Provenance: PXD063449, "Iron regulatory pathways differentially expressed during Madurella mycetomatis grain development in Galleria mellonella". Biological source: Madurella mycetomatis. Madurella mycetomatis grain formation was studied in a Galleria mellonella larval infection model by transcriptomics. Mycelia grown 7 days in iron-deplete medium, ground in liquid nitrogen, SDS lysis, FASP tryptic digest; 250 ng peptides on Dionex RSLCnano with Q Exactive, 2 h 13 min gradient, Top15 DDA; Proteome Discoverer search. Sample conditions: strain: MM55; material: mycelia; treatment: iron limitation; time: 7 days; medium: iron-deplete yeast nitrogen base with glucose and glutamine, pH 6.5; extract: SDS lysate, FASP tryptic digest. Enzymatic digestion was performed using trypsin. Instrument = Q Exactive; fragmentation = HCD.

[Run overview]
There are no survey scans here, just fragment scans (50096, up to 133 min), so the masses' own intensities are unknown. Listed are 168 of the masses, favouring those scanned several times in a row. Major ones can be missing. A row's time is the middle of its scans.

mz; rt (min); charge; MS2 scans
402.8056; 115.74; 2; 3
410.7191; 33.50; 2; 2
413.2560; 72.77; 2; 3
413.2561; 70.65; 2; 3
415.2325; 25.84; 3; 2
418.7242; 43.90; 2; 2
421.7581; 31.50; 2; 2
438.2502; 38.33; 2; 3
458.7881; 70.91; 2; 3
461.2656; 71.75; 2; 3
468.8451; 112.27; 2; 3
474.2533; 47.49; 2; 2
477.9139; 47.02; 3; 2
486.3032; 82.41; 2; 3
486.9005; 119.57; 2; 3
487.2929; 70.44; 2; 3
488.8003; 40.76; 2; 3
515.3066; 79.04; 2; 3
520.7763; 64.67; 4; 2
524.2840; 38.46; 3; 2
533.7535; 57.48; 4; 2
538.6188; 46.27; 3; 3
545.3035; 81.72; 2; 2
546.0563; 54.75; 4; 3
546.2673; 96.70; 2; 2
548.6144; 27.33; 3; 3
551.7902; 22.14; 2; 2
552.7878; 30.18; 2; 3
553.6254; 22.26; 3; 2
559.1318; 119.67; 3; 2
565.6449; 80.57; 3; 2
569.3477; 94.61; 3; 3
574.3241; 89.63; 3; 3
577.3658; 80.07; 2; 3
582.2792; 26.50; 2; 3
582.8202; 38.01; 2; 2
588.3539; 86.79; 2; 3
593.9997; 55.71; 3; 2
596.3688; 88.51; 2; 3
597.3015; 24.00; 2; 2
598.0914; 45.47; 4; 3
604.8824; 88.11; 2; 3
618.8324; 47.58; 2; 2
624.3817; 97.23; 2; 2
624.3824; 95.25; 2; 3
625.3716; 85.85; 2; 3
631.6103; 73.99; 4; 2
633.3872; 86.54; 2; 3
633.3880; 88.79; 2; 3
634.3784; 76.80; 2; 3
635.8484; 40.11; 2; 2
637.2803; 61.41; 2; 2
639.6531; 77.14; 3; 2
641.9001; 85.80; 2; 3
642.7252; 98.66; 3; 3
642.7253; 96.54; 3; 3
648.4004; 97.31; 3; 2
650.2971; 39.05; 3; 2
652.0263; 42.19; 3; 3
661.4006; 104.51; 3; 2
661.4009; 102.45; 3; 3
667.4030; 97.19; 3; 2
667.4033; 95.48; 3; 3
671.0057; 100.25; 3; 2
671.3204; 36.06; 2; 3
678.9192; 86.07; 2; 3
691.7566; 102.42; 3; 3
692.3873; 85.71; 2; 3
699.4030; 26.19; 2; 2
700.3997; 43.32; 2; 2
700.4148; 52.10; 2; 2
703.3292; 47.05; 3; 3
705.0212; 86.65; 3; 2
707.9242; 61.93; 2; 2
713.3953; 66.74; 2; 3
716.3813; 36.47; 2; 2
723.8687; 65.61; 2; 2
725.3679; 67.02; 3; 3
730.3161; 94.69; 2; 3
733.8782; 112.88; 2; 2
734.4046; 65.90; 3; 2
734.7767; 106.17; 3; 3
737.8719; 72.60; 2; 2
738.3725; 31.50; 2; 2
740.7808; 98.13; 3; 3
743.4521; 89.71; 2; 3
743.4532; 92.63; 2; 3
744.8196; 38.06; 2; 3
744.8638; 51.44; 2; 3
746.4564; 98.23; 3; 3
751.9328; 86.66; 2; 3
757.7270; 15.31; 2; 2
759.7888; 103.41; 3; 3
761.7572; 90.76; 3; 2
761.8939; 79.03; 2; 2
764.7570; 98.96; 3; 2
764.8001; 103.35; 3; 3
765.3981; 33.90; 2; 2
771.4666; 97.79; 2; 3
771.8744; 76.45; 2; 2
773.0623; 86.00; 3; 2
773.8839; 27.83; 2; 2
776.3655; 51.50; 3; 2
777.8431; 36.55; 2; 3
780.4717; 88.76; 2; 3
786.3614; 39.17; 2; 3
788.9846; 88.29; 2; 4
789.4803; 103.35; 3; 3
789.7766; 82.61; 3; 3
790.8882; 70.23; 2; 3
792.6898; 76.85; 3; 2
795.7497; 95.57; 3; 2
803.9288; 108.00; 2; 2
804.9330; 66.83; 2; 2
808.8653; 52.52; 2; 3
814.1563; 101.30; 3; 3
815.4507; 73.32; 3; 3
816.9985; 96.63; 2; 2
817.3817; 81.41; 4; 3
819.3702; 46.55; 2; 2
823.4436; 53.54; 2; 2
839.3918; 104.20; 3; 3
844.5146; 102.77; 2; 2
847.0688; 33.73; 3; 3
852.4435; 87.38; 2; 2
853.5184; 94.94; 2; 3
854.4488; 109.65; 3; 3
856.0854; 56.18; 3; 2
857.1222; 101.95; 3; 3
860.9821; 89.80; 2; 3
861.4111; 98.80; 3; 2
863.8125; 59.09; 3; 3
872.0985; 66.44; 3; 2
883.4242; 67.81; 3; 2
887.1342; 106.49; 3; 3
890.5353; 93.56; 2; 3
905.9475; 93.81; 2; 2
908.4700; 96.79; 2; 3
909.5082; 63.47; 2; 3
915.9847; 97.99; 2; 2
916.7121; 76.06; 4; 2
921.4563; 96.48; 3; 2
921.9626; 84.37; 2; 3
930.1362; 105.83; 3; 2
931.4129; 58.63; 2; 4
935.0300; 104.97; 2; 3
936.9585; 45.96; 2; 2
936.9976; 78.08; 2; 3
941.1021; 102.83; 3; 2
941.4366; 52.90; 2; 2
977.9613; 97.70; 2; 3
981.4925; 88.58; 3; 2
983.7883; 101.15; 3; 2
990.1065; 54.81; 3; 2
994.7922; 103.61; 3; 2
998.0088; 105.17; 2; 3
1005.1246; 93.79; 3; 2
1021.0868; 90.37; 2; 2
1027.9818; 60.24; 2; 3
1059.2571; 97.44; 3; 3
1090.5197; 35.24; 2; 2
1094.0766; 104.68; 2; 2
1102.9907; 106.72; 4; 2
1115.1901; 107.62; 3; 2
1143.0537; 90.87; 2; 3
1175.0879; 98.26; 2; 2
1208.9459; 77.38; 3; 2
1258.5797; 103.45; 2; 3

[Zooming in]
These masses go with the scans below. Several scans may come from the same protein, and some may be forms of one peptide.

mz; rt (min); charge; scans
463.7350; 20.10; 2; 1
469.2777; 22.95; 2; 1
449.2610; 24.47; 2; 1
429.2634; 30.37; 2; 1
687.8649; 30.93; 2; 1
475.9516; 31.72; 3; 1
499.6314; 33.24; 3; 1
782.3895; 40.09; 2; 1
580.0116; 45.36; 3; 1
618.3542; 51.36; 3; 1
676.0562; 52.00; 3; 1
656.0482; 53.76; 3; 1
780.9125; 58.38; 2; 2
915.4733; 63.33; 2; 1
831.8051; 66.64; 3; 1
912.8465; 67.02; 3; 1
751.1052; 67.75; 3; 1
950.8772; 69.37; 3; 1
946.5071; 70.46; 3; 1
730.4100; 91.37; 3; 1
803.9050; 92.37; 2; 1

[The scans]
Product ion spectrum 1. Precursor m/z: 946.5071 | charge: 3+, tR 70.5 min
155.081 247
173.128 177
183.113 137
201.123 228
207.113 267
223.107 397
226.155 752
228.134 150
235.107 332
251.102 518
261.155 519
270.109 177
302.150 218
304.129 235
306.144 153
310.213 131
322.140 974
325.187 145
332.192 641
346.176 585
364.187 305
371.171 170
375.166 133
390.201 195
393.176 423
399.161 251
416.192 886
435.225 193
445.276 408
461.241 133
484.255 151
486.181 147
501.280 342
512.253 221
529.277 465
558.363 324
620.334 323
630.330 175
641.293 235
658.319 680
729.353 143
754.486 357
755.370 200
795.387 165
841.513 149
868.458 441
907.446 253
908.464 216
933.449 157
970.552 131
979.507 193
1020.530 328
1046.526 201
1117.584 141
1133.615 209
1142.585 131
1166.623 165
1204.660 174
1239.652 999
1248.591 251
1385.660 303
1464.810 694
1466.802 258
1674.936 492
Assigned peaks:
mz,ion
261.155,y3
332.192,y4
445.276,y5
558.363,y6
754.486,y8
841.513,y9
970.552,y10
1142.585,y12
1239.652,y13
620.334,y13^2
1464.810,y15
1674.936,y17
1166.623,y23^2
201.123,b2
364.187,b3
435.225,b4
183.113,b2-H2O
346.176,b3-H2O
868.458,b17-NH3^2
173.128,a2
270.109,PGD internal
302.150,PGF internal
304.129,SYA-H2O internal
306.144,YAA internal
310.213,PVL internal
322.140,SYA internal
393.176,SYAA internal
416.192,PGFN internal
486.181,PGDES internal
529.277,PGFNI internal
658.319,PGFNIE internal
Best match: LSYAAPGFNIEPIPKPGDESPVLLAGGK
Assignment confidence: 0.99

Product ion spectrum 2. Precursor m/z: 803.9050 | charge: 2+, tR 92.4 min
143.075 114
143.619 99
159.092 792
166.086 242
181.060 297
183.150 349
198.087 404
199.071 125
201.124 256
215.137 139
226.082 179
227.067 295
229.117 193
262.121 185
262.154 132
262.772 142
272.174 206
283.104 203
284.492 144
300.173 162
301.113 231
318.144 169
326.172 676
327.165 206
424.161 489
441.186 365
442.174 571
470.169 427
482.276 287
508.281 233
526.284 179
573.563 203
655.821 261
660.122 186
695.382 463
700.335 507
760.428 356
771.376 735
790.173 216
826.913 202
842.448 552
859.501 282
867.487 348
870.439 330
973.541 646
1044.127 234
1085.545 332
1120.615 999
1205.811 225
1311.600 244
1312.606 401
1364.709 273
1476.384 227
Assigned peaks:
mz,ion
166.086,y1
760.428,y6
859.501,y7
973.541,y8
1120.615,y9
301.113,b3
226.082,b2-H2O
227.067,b2-NH3
283.104,b3-H2O
470.169,b4-NH3
1311.600,b11-NH3
655.821,b11-H2O^2
326.172,PID internal
159.092,imm(W)
Best match: QDGWFNVRPIDLF
Assignment confidence: 0.99

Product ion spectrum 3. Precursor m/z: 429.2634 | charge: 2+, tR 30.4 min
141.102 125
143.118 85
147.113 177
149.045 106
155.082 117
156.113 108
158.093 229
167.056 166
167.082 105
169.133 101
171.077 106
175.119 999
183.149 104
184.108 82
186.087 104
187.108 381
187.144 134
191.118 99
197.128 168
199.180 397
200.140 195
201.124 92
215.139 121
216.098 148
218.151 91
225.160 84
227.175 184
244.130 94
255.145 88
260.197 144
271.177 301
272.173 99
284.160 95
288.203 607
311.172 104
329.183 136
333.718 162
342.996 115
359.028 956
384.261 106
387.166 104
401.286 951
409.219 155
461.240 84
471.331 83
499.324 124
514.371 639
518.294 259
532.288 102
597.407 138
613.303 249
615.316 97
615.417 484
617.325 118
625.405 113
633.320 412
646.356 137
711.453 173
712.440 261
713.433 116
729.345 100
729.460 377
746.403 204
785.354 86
Assigned peaks:
mz,ion
175.119,y1
288.203,y2
401.286,y3
514.371,y4
615.417,y5
729.460,y6
158.093,y1-NH3
271.177,y2-NH3
384.261,y3-NH3
597.407,y5-H2O
711.453,y6-H2O
712.440,y6-NH3
311.172,NTL-H2O internal
329.183,NTL internal
Best match: GANTLLLR
Assignment confidence: 0.99

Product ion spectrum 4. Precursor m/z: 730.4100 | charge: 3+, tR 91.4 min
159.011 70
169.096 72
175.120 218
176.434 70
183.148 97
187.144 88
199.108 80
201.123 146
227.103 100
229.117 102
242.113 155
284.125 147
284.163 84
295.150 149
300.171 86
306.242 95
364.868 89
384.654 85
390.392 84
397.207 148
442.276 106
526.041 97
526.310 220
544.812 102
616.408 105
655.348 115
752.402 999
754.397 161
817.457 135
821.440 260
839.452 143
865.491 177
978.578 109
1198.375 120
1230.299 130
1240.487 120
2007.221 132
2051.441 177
Assigned peaks:
mz,ion
175.120,y1
526.310,y4
655.348,y5
752.402,y6
865.491,y7
978.578,y8
397.207,b4
839.452,b8
295.150,y2-NH3
821.440,b8-H2O
183.148,a2
169.096,PA internal
199.108,PE-CO internal
201.123,IS internal
227.103,PE internal
229.117,DL internal
284.125,PAD internal
Best match: LPADLVETISATLLPETIHR
Assignment confidence: 0.90

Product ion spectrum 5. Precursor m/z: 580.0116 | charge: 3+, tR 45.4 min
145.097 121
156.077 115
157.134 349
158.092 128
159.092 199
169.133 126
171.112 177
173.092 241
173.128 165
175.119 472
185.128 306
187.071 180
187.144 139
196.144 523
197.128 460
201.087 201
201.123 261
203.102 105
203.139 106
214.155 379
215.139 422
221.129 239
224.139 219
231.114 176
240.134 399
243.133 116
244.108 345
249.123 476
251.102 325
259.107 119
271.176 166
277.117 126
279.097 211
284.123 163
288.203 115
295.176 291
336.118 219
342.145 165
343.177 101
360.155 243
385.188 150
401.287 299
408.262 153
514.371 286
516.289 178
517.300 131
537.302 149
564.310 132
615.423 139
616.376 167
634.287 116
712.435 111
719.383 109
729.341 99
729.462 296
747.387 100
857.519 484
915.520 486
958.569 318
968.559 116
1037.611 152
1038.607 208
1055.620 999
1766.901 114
Relative to scan 3, this peptide measures about 880.50 Da heavier. Recurring here: that scan's y1, y2, y3, y4, y5 and y6.
Assigned peaks:
mz,ion
175.119,y1
288.203,y2
401.287,y3
514.371,y4
615.423,y5
729.462,y6
857.519,y8
958.569,y9
1055.620,y10
158.092,y1-NH3
271.176,y2-NH3
712.435,y6-NH3
1037.611,y10-H2O
224.139,b2-H2O
295.176,b3-H2O
408.262,b4-H2O
537.302,b5-H2O
214.155,a2
Best match: QLALEKPTGANTLLLR
Assignment confidence: 0.99

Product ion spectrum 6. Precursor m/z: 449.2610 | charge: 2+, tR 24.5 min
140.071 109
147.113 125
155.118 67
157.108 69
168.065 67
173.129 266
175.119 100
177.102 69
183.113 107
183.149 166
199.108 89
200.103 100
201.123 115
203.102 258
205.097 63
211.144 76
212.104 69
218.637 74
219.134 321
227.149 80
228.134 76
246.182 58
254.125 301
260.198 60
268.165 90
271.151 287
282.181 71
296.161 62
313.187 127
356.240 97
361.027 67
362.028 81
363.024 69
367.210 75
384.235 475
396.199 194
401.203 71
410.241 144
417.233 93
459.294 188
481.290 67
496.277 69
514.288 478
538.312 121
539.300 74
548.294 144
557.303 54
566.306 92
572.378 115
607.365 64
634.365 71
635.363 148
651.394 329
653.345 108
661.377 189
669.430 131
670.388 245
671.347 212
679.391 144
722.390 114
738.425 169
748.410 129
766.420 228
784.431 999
Assigned peaks:
mz,ion
219.134,y2
417.233,y4
514.288,y5
670.388,y6
784.431,y7
228.134,b2
384.235,b3
481.290,b4
679.391,b6
766.420,b7
201.123,y2-H2O
496.277,y5-H2O
367.210,b3-NH3
661.377,b6-H2O
748.410,b7-H2O
356.240,a3
651.394,a6
738.425,a7
296.161,PPT internal
Best match: INRPPTSL
Assignment confidence: 0.99

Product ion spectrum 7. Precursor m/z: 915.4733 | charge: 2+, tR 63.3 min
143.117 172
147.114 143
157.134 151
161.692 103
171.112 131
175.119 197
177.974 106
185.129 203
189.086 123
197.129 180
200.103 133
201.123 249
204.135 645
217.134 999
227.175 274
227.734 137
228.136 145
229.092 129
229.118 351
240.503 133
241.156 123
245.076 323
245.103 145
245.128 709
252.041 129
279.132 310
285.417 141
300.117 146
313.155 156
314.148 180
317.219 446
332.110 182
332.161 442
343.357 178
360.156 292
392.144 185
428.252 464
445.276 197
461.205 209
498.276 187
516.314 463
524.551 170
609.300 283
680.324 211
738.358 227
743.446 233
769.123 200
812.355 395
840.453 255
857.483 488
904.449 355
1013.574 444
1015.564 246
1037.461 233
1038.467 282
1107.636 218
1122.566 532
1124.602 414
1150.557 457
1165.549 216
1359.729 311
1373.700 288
Assigned peaks:
mz,ion
147.114,y1
204.135,y2
317.219,y3
445.276,y4
516.314,y5
743.446,y7
857.483,y8
1013.574,y10
229.118,b2
428.252,y4-NH3
840.453,y8-NH3
1124.602,y11-NH3
201.123,a2
314.148,PFS-H2O internal
332.161,PFS internal
360.156,DPF internal
461.205,PFSE internal
Best match: IDPFSEQGVNNLAQLGK
Assignment confidence: 0.99

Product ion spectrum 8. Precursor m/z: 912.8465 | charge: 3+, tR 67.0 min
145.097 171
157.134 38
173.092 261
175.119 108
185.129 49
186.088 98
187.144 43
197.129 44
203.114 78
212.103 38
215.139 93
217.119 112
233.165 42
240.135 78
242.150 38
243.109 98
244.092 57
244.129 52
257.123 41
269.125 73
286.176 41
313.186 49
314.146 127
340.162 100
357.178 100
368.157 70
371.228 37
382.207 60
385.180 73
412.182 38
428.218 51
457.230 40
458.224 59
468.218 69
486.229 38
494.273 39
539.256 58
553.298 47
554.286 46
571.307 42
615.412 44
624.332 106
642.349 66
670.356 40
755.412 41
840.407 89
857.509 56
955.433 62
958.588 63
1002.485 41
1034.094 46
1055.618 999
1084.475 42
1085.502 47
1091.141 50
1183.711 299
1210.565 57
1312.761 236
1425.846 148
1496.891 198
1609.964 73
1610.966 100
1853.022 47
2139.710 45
Relative to scan 5, the neutral mass is about 998.50 Da heavier. The peaks in common include that scan's y1, y5, y8 and y10.
Assigned peaks:
mz,ion
175.119,y1
615.412,y5
857.509,y8
1055.618,y10
1183.711,y11
1312.761,y12
1425.846,y13
1496.891,y14
1609.964,y15
1853.022,y17
1034.094,y19^2
173.092,b2
244.129,b3
486.229,b6
670.356,b8
340.162,b5-H2O
468.218,b6-H2O
539.256,b7-H2O
145.097,a2
157.134,AI-CO internal
185.129,AI internal
186.088,GQ internal
187.144,IT-CO internal
197.129,IT-H2O internal
215.139,IT internal
242.150,QL internal
243.109,GGQ internal
244.092,DQ internal
257.123,GQA internal
286.176,AIT internal
313.186,QAI internal
314.146,AGGQ internal
357.178,LDQ internal
371.228,LEK internal
458.224,TLDQ internal
1610.966,y15 isotope
Best match: TAAGGQAITLDQLALEKPTGANTLLLR
Assignment confidence: 0.99

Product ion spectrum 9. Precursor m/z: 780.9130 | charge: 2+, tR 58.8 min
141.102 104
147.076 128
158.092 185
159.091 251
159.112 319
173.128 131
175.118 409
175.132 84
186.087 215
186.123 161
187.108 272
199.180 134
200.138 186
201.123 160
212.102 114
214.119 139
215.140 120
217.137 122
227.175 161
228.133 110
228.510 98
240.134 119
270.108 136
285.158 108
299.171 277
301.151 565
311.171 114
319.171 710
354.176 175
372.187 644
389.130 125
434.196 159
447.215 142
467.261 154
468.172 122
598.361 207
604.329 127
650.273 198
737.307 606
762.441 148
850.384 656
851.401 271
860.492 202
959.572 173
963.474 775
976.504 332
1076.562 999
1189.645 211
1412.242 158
Assigned peaks:
mz,ion
175.118,y1
319.171,y3
434.196,y4
650.273,y6
737.307,y7
850.384,y8
963.474,y9
1076.562,y10
1189.645,y11
187.108,b2
301.151,b3
372.187,b4
598.361,b6
158.092,y1-NH3
354.176,b4-H2O
467.261,b5-H2O
159.112,a2
173.128,LS-CO internal
186.087,NA internal
186.123,VN-CO internal
199.180,IL-CO internal
201.123,LS internal
214.119,VN internal
227.175,IL internal
285.158,VNA internal
299.171,NAI internal
389.130,SEDG internal
Best match: SVNAILILSSEDGSR
Assignment confidence: 0.99

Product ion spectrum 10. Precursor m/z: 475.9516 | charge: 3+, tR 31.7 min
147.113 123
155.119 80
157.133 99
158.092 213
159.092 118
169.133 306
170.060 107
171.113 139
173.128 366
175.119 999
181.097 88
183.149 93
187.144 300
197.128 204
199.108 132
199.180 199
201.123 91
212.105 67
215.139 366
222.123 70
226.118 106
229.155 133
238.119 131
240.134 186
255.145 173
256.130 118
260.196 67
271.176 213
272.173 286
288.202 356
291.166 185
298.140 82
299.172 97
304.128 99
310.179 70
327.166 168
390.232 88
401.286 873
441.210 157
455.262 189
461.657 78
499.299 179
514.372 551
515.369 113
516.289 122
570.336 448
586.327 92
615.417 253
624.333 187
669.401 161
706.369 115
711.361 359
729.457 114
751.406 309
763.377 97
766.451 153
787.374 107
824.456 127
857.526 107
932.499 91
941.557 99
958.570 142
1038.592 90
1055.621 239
Against scan 5, this peptide measures about 312.18 Da lighter. Shared peaks include that scan's y2, y3, y4, y5, y6, y8, y9 and y10.
Assigned peaks:
mz,ion
175.119,y1
288.202,y2
401.286,y3
514.372,y4
615.417,y5
729.457,y6
857.526,y8
958.570,y9
1055.621,y10
158.092,y1-NH3
271.176,y2-NH3
941.557,y9-NH3
1038.592,y10-NH3
215.139,a2
238.119,PTG-H2O internal
256.130,PTG internal
327.166,PTGA internal
441.210,PTGAN internal
Best match: LEKPTGANTLLLR
Assignment confidence: 0.99

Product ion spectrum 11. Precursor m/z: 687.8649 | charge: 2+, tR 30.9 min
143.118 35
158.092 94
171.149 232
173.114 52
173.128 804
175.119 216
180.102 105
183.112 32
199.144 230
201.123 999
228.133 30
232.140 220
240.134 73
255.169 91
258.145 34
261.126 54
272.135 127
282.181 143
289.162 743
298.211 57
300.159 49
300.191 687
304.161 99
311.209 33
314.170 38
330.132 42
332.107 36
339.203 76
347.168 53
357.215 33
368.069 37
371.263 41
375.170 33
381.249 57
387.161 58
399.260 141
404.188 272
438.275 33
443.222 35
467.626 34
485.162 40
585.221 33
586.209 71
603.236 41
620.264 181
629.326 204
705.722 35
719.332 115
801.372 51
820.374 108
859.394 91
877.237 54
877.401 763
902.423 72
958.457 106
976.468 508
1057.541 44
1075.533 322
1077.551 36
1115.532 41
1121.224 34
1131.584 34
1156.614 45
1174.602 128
Assigned peaks:
mz,ion
175.119,y1
289.162,y2
404.188,y3
620.264,y5
719.332,y6
820.374,y7
877.401,y8
976.468,y9
1075.533,y10
1174.602,y11
201.123,b2
300.191,b3
399.260,b4
158.092,y1-NH3
272.135,y2-NH3
387.161,y3-NH3
603.236,y5-NH3
859.394,y8-H2O
958.457,y9-H2O
183.112,b2-H2O
282.181,b3-H2O
381.249,b4-H2O
173.128,a2
371.263,a4
171.149,VV-CO internal
199.144,VV internal
240.134,VGT-H2O internal
258.145,VGT internal
298.211,VVV internal
332.107,TDD internal
357.215,VVGT internal
Best match: TVVVVGTVTDDNR
Assignment confidence: 0.99

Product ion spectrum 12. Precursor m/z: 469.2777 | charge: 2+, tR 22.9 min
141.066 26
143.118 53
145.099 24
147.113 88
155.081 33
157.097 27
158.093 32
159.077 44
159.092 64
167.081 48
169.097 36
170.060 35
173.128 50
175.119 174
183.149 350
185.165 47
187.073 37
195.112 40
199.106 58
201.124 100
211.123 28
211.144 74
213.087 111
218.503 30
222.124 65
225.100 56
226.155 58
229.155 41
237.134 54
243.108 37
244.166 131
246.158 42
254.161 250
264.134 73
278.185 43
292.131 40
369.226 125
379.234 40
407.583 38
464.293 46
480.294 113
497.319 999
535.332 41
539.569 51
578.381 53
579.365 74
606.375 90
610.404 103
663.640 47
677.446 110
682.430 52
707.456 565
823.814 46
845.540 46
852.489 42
Assigned peaks:
mz,ion
147.113,y1
244.166,y2
497.319,y4
610.404,y5
707.456,y6
226.155,y2-H2O
480.294,y4-NH3
213.087,b2-H2O
183.149,PI-CO internal
199.106,TP internal
211.144,PI internal
254.161,PR internal
Best match: (ac)-STPIPRPK
Assignment confidence: 0.99

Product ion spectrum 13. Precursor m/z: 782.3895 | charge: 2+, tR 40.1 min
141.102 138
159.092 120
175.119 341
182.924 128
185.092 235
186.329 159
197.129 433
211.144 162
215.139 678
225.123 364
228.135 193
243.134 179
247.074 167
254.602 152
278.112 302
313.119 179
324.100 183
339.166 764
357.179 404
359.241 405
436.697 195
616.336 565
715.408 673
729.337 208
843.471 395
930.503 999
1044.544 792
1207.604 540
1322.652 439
Assigned peaks:
mz,ion
175.119,y1
359.241,y3
616.336,y5
715.408,y6
843.471,y7
930.503,y8
1044.544,y9
1207.604,y10
243.134,b2
357.179,b3
225.123,b2-H2O
339.166,b3-H2O
215.139,a2
228.135,LN internal
278.112,NY internal
Best match: ELNYNSQVQEALR
Assignment confidence: 0.99

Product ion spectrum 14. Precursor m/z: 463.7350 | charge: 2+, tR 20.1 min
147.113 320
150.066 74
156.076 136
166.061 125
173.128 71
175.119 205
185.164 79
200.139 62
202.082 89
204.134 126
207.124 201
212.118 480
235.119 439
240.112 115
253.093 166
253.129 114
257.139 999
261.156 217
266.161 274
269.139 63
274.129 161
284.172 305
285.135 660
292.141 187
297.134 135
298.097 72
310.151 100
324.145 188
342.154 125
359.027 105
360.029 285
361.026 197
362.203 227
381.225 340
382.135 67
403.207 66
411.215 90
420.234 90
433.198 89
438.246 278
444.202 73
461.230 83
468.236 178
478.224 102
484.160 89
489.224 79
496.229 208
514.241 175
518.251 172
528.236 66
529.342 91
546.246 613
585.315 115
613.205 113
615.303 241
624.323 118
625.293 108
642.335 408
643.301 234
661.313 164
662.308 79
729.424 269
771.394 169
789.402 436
Assigned peaks:
mz,ion
147.113,y1
284.172,y2
381.225,y3
438.246,y4
585.315,y5
642.335,y6
789.402,y7
285.135,b2
342.154,b3
489.224,b4
546.246,b5
643.301,b6
266.161,y2-H2O
420.234,y4-H2O
324.145,b3-H2O
528.236,b5-H2O
625.293,b6-H2O
257.139,a2
461.230,a4
518.251,a5
615.303,a6
207.124,PH-CO internal
235.119,PH internal
292.141,GPH internal
Best match: HFGFGPHK
Assignment confidence: 0.99

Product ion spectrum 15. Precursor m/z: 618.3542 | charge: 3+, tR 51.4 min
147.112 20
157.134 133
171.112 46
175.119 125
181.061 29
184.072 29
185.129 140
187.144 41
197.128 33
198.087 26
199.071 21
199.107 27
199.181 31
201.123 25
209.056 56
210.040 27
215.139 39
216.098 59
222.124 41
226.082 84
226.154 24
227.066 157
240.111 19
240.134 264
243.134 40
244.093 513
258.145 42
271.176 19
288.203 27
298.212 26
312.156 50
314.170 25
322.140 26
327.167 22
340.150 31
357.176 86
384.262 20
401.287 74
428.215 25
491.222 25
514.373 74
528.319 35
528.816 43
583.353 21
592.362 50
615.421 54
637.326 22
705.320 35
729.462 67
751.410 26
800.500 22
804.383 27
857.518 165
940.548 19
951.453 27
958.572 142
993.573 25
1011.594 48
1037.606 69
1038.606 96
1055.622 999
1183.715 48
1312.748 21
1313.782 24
Compared with scan 5, this peptide measures about 115.03 Da heavier. Recurring here: that scan's y2, y3, y4, y5, y6, y8, y9 and y10.
Assigned peaks:
mz,ion
175.119,y1
288.203,y2
401.287,y3
514.373,y4
615.421,y5
729.462,y6
800.500,y7
857.518,y8
958.572,y9
1055.622,y10
528.319,y10^2
1183.715,y11
592.362,y11^2
1312.748,y12
244.093,b2
357.176,b3
428.215,b4
271.176,y2-NH3
384.262,y3-NH3
1037.606,y10-H2O
583.353,y11-H2O^2
226.082,b2-H2O
227.066,b2-NH3
340.150,b3-NH3
216.098,a2
157.134,LA-CO internal
171.112,PT-CO internal
185.129,LA internal
187.144,TL-CO internal
197.128,TL-H2O internal
199.107,PT internal
215.139,TL internal
226.154,KP internal
240.134,EK-H2O internal
243.134,LE internal
258.145,EK internal
298.212,LAL internal
314.170,ALE internal
327.167,PTGA internal
528.816,y10^2 isotope
Best match: DQLALEKPTGANTLLLR
Assignment confidence: 0.99

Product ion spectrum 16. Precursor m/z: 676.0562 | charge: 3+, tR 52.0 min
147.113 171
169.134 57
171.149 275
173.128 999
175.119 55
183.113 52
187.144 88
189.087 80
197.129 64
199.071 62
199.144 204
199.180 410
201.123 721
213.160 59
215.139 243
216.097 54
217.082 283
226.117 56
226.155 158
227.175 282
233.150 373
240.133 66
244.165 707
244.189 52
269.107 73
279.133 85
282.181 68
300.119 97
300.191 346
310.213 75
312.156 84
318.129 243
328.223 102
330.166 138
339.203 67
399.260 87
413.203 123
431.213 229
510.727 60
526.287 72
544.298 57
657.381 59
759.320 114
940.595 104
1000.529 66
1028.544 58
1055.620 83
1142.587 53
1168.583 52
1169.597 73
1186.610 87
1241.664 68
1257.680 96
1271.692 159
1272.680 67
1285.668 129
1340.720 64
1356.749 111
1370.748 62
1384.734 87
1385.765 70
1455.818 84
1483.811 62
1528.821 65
Against scan 11, this peptide measures about 651.43 Da heavier. Shared peaks include scan 11's b2, b3 and b4. Shifted by that mass: that scan's y2 to 940.595 (y8 here), y3 to 1055.620 (y9 here), y5 to 1271.692 (y11 here), y8 to 1528.821 (y14 here).
Assigned peaks:
mz,ion
147.113,y1
244.165,y2
940.595,y8
1055.620,y9
1271.692,y11
1528.821,y14
201.123,b2
300.191,b3
399.260,b4
226.155,y2-H2O
183.113,b2-H2O
282.181,b3-H2O
173.128,a2
310.213,LLT-H2O internal
328.223,LLT internal
Best match: TVVVVGTVTDDNRLLTVPK
Assignment confidence: 0.99

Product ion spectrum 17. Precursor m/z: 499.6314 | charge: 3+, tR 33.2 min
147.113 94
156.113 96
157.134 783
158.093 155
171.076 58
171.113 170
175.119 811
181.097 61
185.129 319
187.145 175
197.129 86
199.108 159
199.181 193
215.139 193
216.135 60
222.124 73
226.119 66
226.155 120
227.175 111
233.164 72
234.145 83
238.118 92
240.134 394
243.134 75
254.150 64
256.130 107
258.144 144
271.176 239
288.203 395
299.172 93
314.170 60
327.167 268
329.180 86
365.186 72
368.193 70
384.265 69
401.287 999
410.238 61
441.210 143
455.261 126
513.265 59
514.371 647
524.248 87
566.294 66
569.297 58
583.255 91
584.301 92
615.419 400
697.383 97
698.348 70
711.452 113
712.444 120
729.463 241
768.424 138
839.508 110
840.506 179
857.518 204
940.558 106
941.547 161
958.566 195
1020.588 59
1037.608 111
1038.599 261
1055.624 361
Relative to scan 10, the neutral mass is about 71.04 Da heavier. The peaks in common include scan 10's y2, y3, y4, y5, y6, y8, y9 and y10.
Assigned peaks:
mz,ion
175.119,y1
288.203,y2
401.287,y3
514.371,y4
615.419,y5
729.463,y6
857.518,y8
958.566,y9
1055.624,y10
185.129,b2
314.170,b3
697.383,b7
768.424,b8
158.093,y1-NH3
271.176,y2-NH3
711.452,y6-H2O
839.508,y8-H2O
940.558,y9-H2O
941.547,y9-NH3
1037.608,y10-H2O
1038.599,y10-NH3
157.134,a2
171.113,PT-CO internal
181.097,PT-H2O internal
187.145,TL-CO internal
197.129,TL-H2O internal
199.108,PT internal
199.181,LL-CO internal
215.139,TL internal
226.155,KP internal
227.175,LL internal
238.118,PTG-H2O internal
240.134,EK-H2O internal
243.134,LE internal
256.130,PTG internal
258.144,EK internal
327.167,PTGA internal
329.180,NTL internal
441.210,PTGAN internal
Best match: ALEKPTGANTLLLR
Assignment confidence: 0.99

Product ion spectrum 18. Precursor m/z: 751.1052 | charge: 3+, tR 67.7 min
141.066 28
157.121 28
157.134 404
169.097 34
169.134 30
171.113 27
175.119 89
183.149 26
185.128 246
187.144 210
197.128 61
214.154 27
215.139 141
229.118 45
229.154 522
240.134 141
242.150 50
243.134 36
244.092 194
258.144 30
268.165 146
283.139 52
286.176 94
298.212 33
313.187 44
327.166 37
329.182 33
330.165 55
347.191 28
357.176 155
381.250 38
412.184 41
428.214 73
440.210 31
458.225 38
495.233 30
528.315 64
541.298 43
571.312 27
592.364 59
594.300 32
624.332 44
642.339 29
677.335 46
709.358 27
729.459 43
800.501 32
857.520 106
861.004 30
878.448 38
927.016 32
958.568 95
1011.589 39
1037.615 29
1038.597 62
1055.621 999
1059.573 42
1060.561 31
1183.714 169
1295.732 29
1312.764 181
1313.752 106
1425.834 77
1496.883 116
Against scan 15, this peptide measures about 398.25 Da heavier. Recurring here: scan 15's y7, y8, y9, y10, y10^2, y11, y11^2 and y12. Moved by the same mass: that scan's b2 to 642.339 (b6 here).
Assigned peaks:
mz,ion
175.119,y1
729.459,y6
800.501,y7
857.520,y8
958.568,y9
1055.621,y10
528.315,y10^2
1183.714,y11
592.364,y11^2
1312.764,y12
1425.834,y13
1496.883,y14
927.016,y17^2
185.128,b2
286.176,b3
642.339,b6
1037.615,y10-H2O
1038.597,y10-NH3
1295.732,y12-NH3
861.004,y16-NH3^2
268.165,b3-H2O
381.250,b4-H2O
624.332,b6-H2O
157.134,a2
187.144,IT-CO internal
197.128,IT-H2O internal
214.154,QL-CO internal
215.139,IT internal
229.118,LD internal
240.134,EK-H2O internal
242.150,QL internal
243.134,LE internal
244.092,DQ internal
258.144,EK internal
298.212,LAL internal
313.187,QLA internal
327.166,PTGA internal
329.182,NTL internal
330.165,TLD internal
357.176,LDQ internal
428.214,DQLA internal
458.225,TLDQ internal
Best match: AITLDQLALEKPTGANTLLLR
Assignment confidence: 0.99

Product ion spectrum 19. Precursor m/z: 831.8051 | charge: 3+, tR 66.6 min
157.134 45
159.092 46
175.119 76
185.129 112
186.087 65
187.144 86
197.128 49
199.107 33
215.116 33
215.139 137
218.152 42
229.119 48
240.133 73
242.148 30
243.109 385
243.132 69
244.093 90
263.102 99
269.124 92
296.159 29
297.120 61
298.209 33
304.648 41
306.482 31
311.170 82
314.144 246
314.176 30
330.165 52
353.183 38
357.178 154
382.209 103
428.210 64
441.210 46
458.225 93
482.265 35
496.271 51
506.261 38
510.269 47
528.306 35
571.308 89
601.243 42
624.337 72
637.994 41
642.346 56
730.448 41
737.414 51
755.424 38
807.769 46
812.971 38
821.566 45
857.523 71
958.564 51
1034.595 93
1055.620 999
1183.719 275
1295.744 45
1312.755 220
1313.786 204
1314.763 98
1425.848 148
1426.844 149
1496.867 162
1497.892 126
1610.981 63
Compared with scan 18, the neutral mass is about 242.10 Da heavier. Shared peaks include that scan's y8, y9, y10, y10^2, y11, y12, y13 and y14.
Assigned peaks:
mz,ion
175.119,y1
857.523,y8
958.564,y9
1055.620,y10
528.306,y10^2
1183.719,y11
1312.755,y12
1425.848,y13
1496.867,y14
243.109,b3
314.144,b4
1295.744,y12-NH3
297.120,b4-NH3
510.269,b6-H2O
624.337,b7-NH3
215.116,a3
157.134,AI-CO internal
185.129,AI internal
186.087,GQ internal
187.144,IT-CO internal
197.128,IT-H2O internal
199.107,PT internal
215.139,IT internal
229.119,LD internal
242.148,QL internal
243.132,LE internal
244.093,DQ internal
330.165,TLD internal
357.178,LDQ internal
428.210,DQLA internal
441.210,PTGAN internal
458.225,TLDQ internal
1426.844,y13 isotope
Best match: GGQAITLDQLALEKPTGANTLLLR
Assignment confidence: 0.90

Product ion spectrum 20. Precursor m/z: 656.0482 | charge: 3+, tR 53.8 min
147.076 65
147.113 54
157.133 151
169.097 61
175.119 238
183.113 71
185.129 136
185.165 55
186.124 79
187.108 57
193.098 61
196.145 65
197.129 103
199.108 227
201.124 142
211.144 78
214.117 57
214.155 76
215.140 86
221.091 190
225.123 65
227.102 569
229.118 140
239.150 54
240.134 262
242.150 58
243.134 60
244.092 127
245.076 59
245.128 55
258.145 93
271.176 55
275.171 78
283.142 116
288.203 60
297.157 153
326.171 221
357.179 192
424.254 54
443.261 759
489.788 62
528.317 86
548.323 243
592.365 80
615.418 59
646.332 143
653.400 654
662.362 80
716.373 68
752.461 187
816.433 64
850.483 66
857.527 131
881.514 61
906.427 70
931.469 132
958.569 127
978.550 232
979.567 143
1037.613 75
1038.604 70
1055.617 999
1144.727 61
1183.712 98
Compared with scan 15, this peptide measures about 113.08 Da heavier. Shared peaks include scan 15's y2, y5, y8, y9, y10, y10^2, y11 and y11^2. Moved by the same mass: scan 15's b2 to 357.179 (b3 here).
Assigned peaks:
mz,ion
175.119,y1
288.203,y2
615.418,y5
857.527,y8
958.569,y9
1055.617,y10
528.317,y10^2
1183.712,y11
592.365,y11^2
229.118,b2
357.179,b3
271.176,y2-NH3
1037.613,y10-H2O
1038.604,y10-NH3
201.124,a2
Best match: LDQLALEKPTGANTLLLR
Assignment confidence: 0.99

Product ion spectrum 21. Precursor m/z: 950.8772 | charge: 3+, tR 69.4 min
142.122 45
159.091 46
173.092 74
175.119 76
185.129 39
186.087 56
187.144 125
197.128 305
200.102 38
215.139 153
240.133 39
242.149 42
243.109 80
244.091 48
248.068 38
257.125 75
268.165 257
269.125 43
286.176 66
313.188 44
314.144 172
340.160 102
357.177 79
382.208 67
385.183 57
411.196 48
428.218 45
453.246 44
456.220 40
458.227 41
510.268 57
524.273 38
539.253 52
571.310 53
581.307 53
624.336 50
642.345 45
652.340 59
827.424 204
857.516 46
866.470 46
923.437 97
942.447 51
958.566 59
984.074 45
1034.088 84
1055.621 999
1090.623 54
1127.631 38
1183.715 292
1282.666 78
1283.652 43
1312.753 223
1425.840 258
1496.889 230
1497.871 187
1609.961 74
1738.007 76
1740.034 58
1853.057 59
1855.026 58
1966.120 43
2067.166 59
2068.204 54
Assigned peaks:
mz,ion
175.119,y1
857.516,y8
958.566,y9
1055.621,y10
1183.715,y11
1312.753,y12
1425.840,y13
1496.889,y14
1609.961,y15
1738.007,y16
1853.057,y17
1966.120,y18
2067.166,y19
1034.088,y19^2
1090.623,y20^2
215.139,b2
286.176,b3
197.128,b2-H2O
268.165,b3-H2O
453.246,b6-H2O
581.307,b7-H2O
652.340,b8-H2O
866.470,b10-H2O
187.144,a2
173.092,TA internal
185.129,AI internal
186.087,GQ internal
200.102,QA internal
242.149,QL internal
243.109,GGQ internal
244.091,DQ internal
257.125,GQA internal
313.188,QAI internal
314.144,AGGQ internal
357.177,LDQ internal
458.227,TLDQ internal
Best match: ITAAGGQAITLDQLALEKPTGANTLLLR picked at isotope +1
Assignment confidence: 0.99

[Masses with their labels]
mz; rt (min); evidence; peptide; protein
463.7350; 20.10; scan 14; HFGFGPHK; Large ribosomal subunit protein uL15/eL18 domain-containing protein (A0A175VPD6)
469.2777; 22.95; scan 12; (ac)-STPIPRPK; Bifunctional P-450:NADPH-P450 reductase (A0A175VWY9)
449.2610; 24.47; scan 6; INRPPTSL; Large ribosomal subunit protein uL15/eL18 domain-containing protein (A0A175VPD6)
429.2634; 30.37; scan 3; GANTLLLR; Large ribosomal subunit protein uL15/eL18 domain-containing protein (A0A175VPD6)
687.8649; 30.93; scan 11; TVVVVGTVTDDNR; Large ribosomal subunit protein uL15/eL18 domain-containing protein (A0A175VPD6)
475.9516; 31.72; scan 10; LEKPTGANTLLLR; Large ribosomal subunit protein uL15/eL18 domain-containing protein (A0A175VPD6)
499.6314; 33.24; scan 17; ALEKPTGANTLLLR; Large ribosomal subunit protein uL15/eL18 domain-containing protein (A0A175VPD6)
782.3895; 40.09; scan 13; ELNYNSQVQEALR; Centromere/kinetochore protein zw10 (A0A175W551)
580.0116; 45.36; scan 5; QLALEKPTGANTLLLR; Large ribosomal subunit protein uL15/eL18 domain-containing protein (A0A175VPD6)
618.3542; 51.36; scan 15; DQLALEKPTGANTLLLR; Large ribosomal subunit protein uL15/eL18 domain-containing protein (A0A175VPD6)
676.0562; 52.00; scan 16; TVVVVGTVTDDNRLLTVPK; Large ribosomal subunit protein uL15/eL18 domain-containing protein (A0A175VPD6)
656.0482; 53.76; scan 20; LDQLALEKPTGANTLLLR; Large ribosomal subunit protein uL15/eL18 domain-containing protein (A0A175VPD6)
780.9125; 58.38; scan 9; SVNAILILSSEDGSR; Coatomer subunit zeta (A0A175W4R4)
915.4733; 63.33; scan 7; IDPFSEQGVNNLAQLGK; Coatomer subunit zeta (A0A175W4R4)
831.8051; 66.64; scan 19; GGQAITLDQLALEKPTGANTLLLR; Large ribosomal subunit protein uL15/eL18 domain-containing protein (A0A175VPD6)
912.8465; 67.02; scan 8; TAAGGQAITLDQLALEKPTGANTLLLR; Large ribosomal subunit protein uL15/eL18 domain-containing protein (A0A175VPD6)
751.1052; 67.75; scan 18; AITLDQLALEKPTGANTLLLR; Large ribosomal subunit protein uL15/eL18 domain-containing protein (A0A175VPD6)
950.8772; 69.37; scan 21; ITAAGGQAITLDQLALEKPTGANTLLLR picked at isotope +1; Large ribosomal subunit protein uL15/eL18 domain-containing protein (A0A175VPD6)
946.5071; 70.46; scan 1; LSYAAPGFNIEPIPKPGDESPVLLAGGK; Bifunctional P-450:NADPH-P450 reductase (A0A175VWY9)
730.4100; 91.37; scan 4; LPADLVETISATLLPETIHR; Centromere/kinetochore protein zw10 (A0A175W551)
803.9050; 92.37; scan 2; QDGWFNVRPIDLF; Bifunctional P-450:NADPH-P450 reductase (A0A175VWY9)

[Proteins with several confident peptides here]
- Scans 1, 2 and 12: 3 peptides of Bifunctional P-450:NADPH-P450 reductase (MMYC01_208470, A0A175VWY9). These scans cover residues 2-9, 320-347 and 438-450 of its 458 residues.
- Scans 3, 5, 6, 8, 10, 11, 14, 15, 16, 17, 18, 19, 20 and 21: 14 peptides of Large ribosomal subunit protein uL15/eL18 domain-containing protein (MMYC01_210190, A0A175VPD6). These scans cover residues 56-63, 78-96, 112-139 and 150-157 of its 184 residues.
- Scans 4 and 13: 2 peptides of Centromere/kinetochore protein zw10 (MMYC01_205863, A0A175W551). These scans cover residues 119-131 and 304-323 of its 858 residues.
- Scans 7 and 9: 2 peptides of Coatomer subunit zeta (MMYC01_204576, A0A175W4R4). These scans cover residues 9-23 and 177-193 of its 204 residues.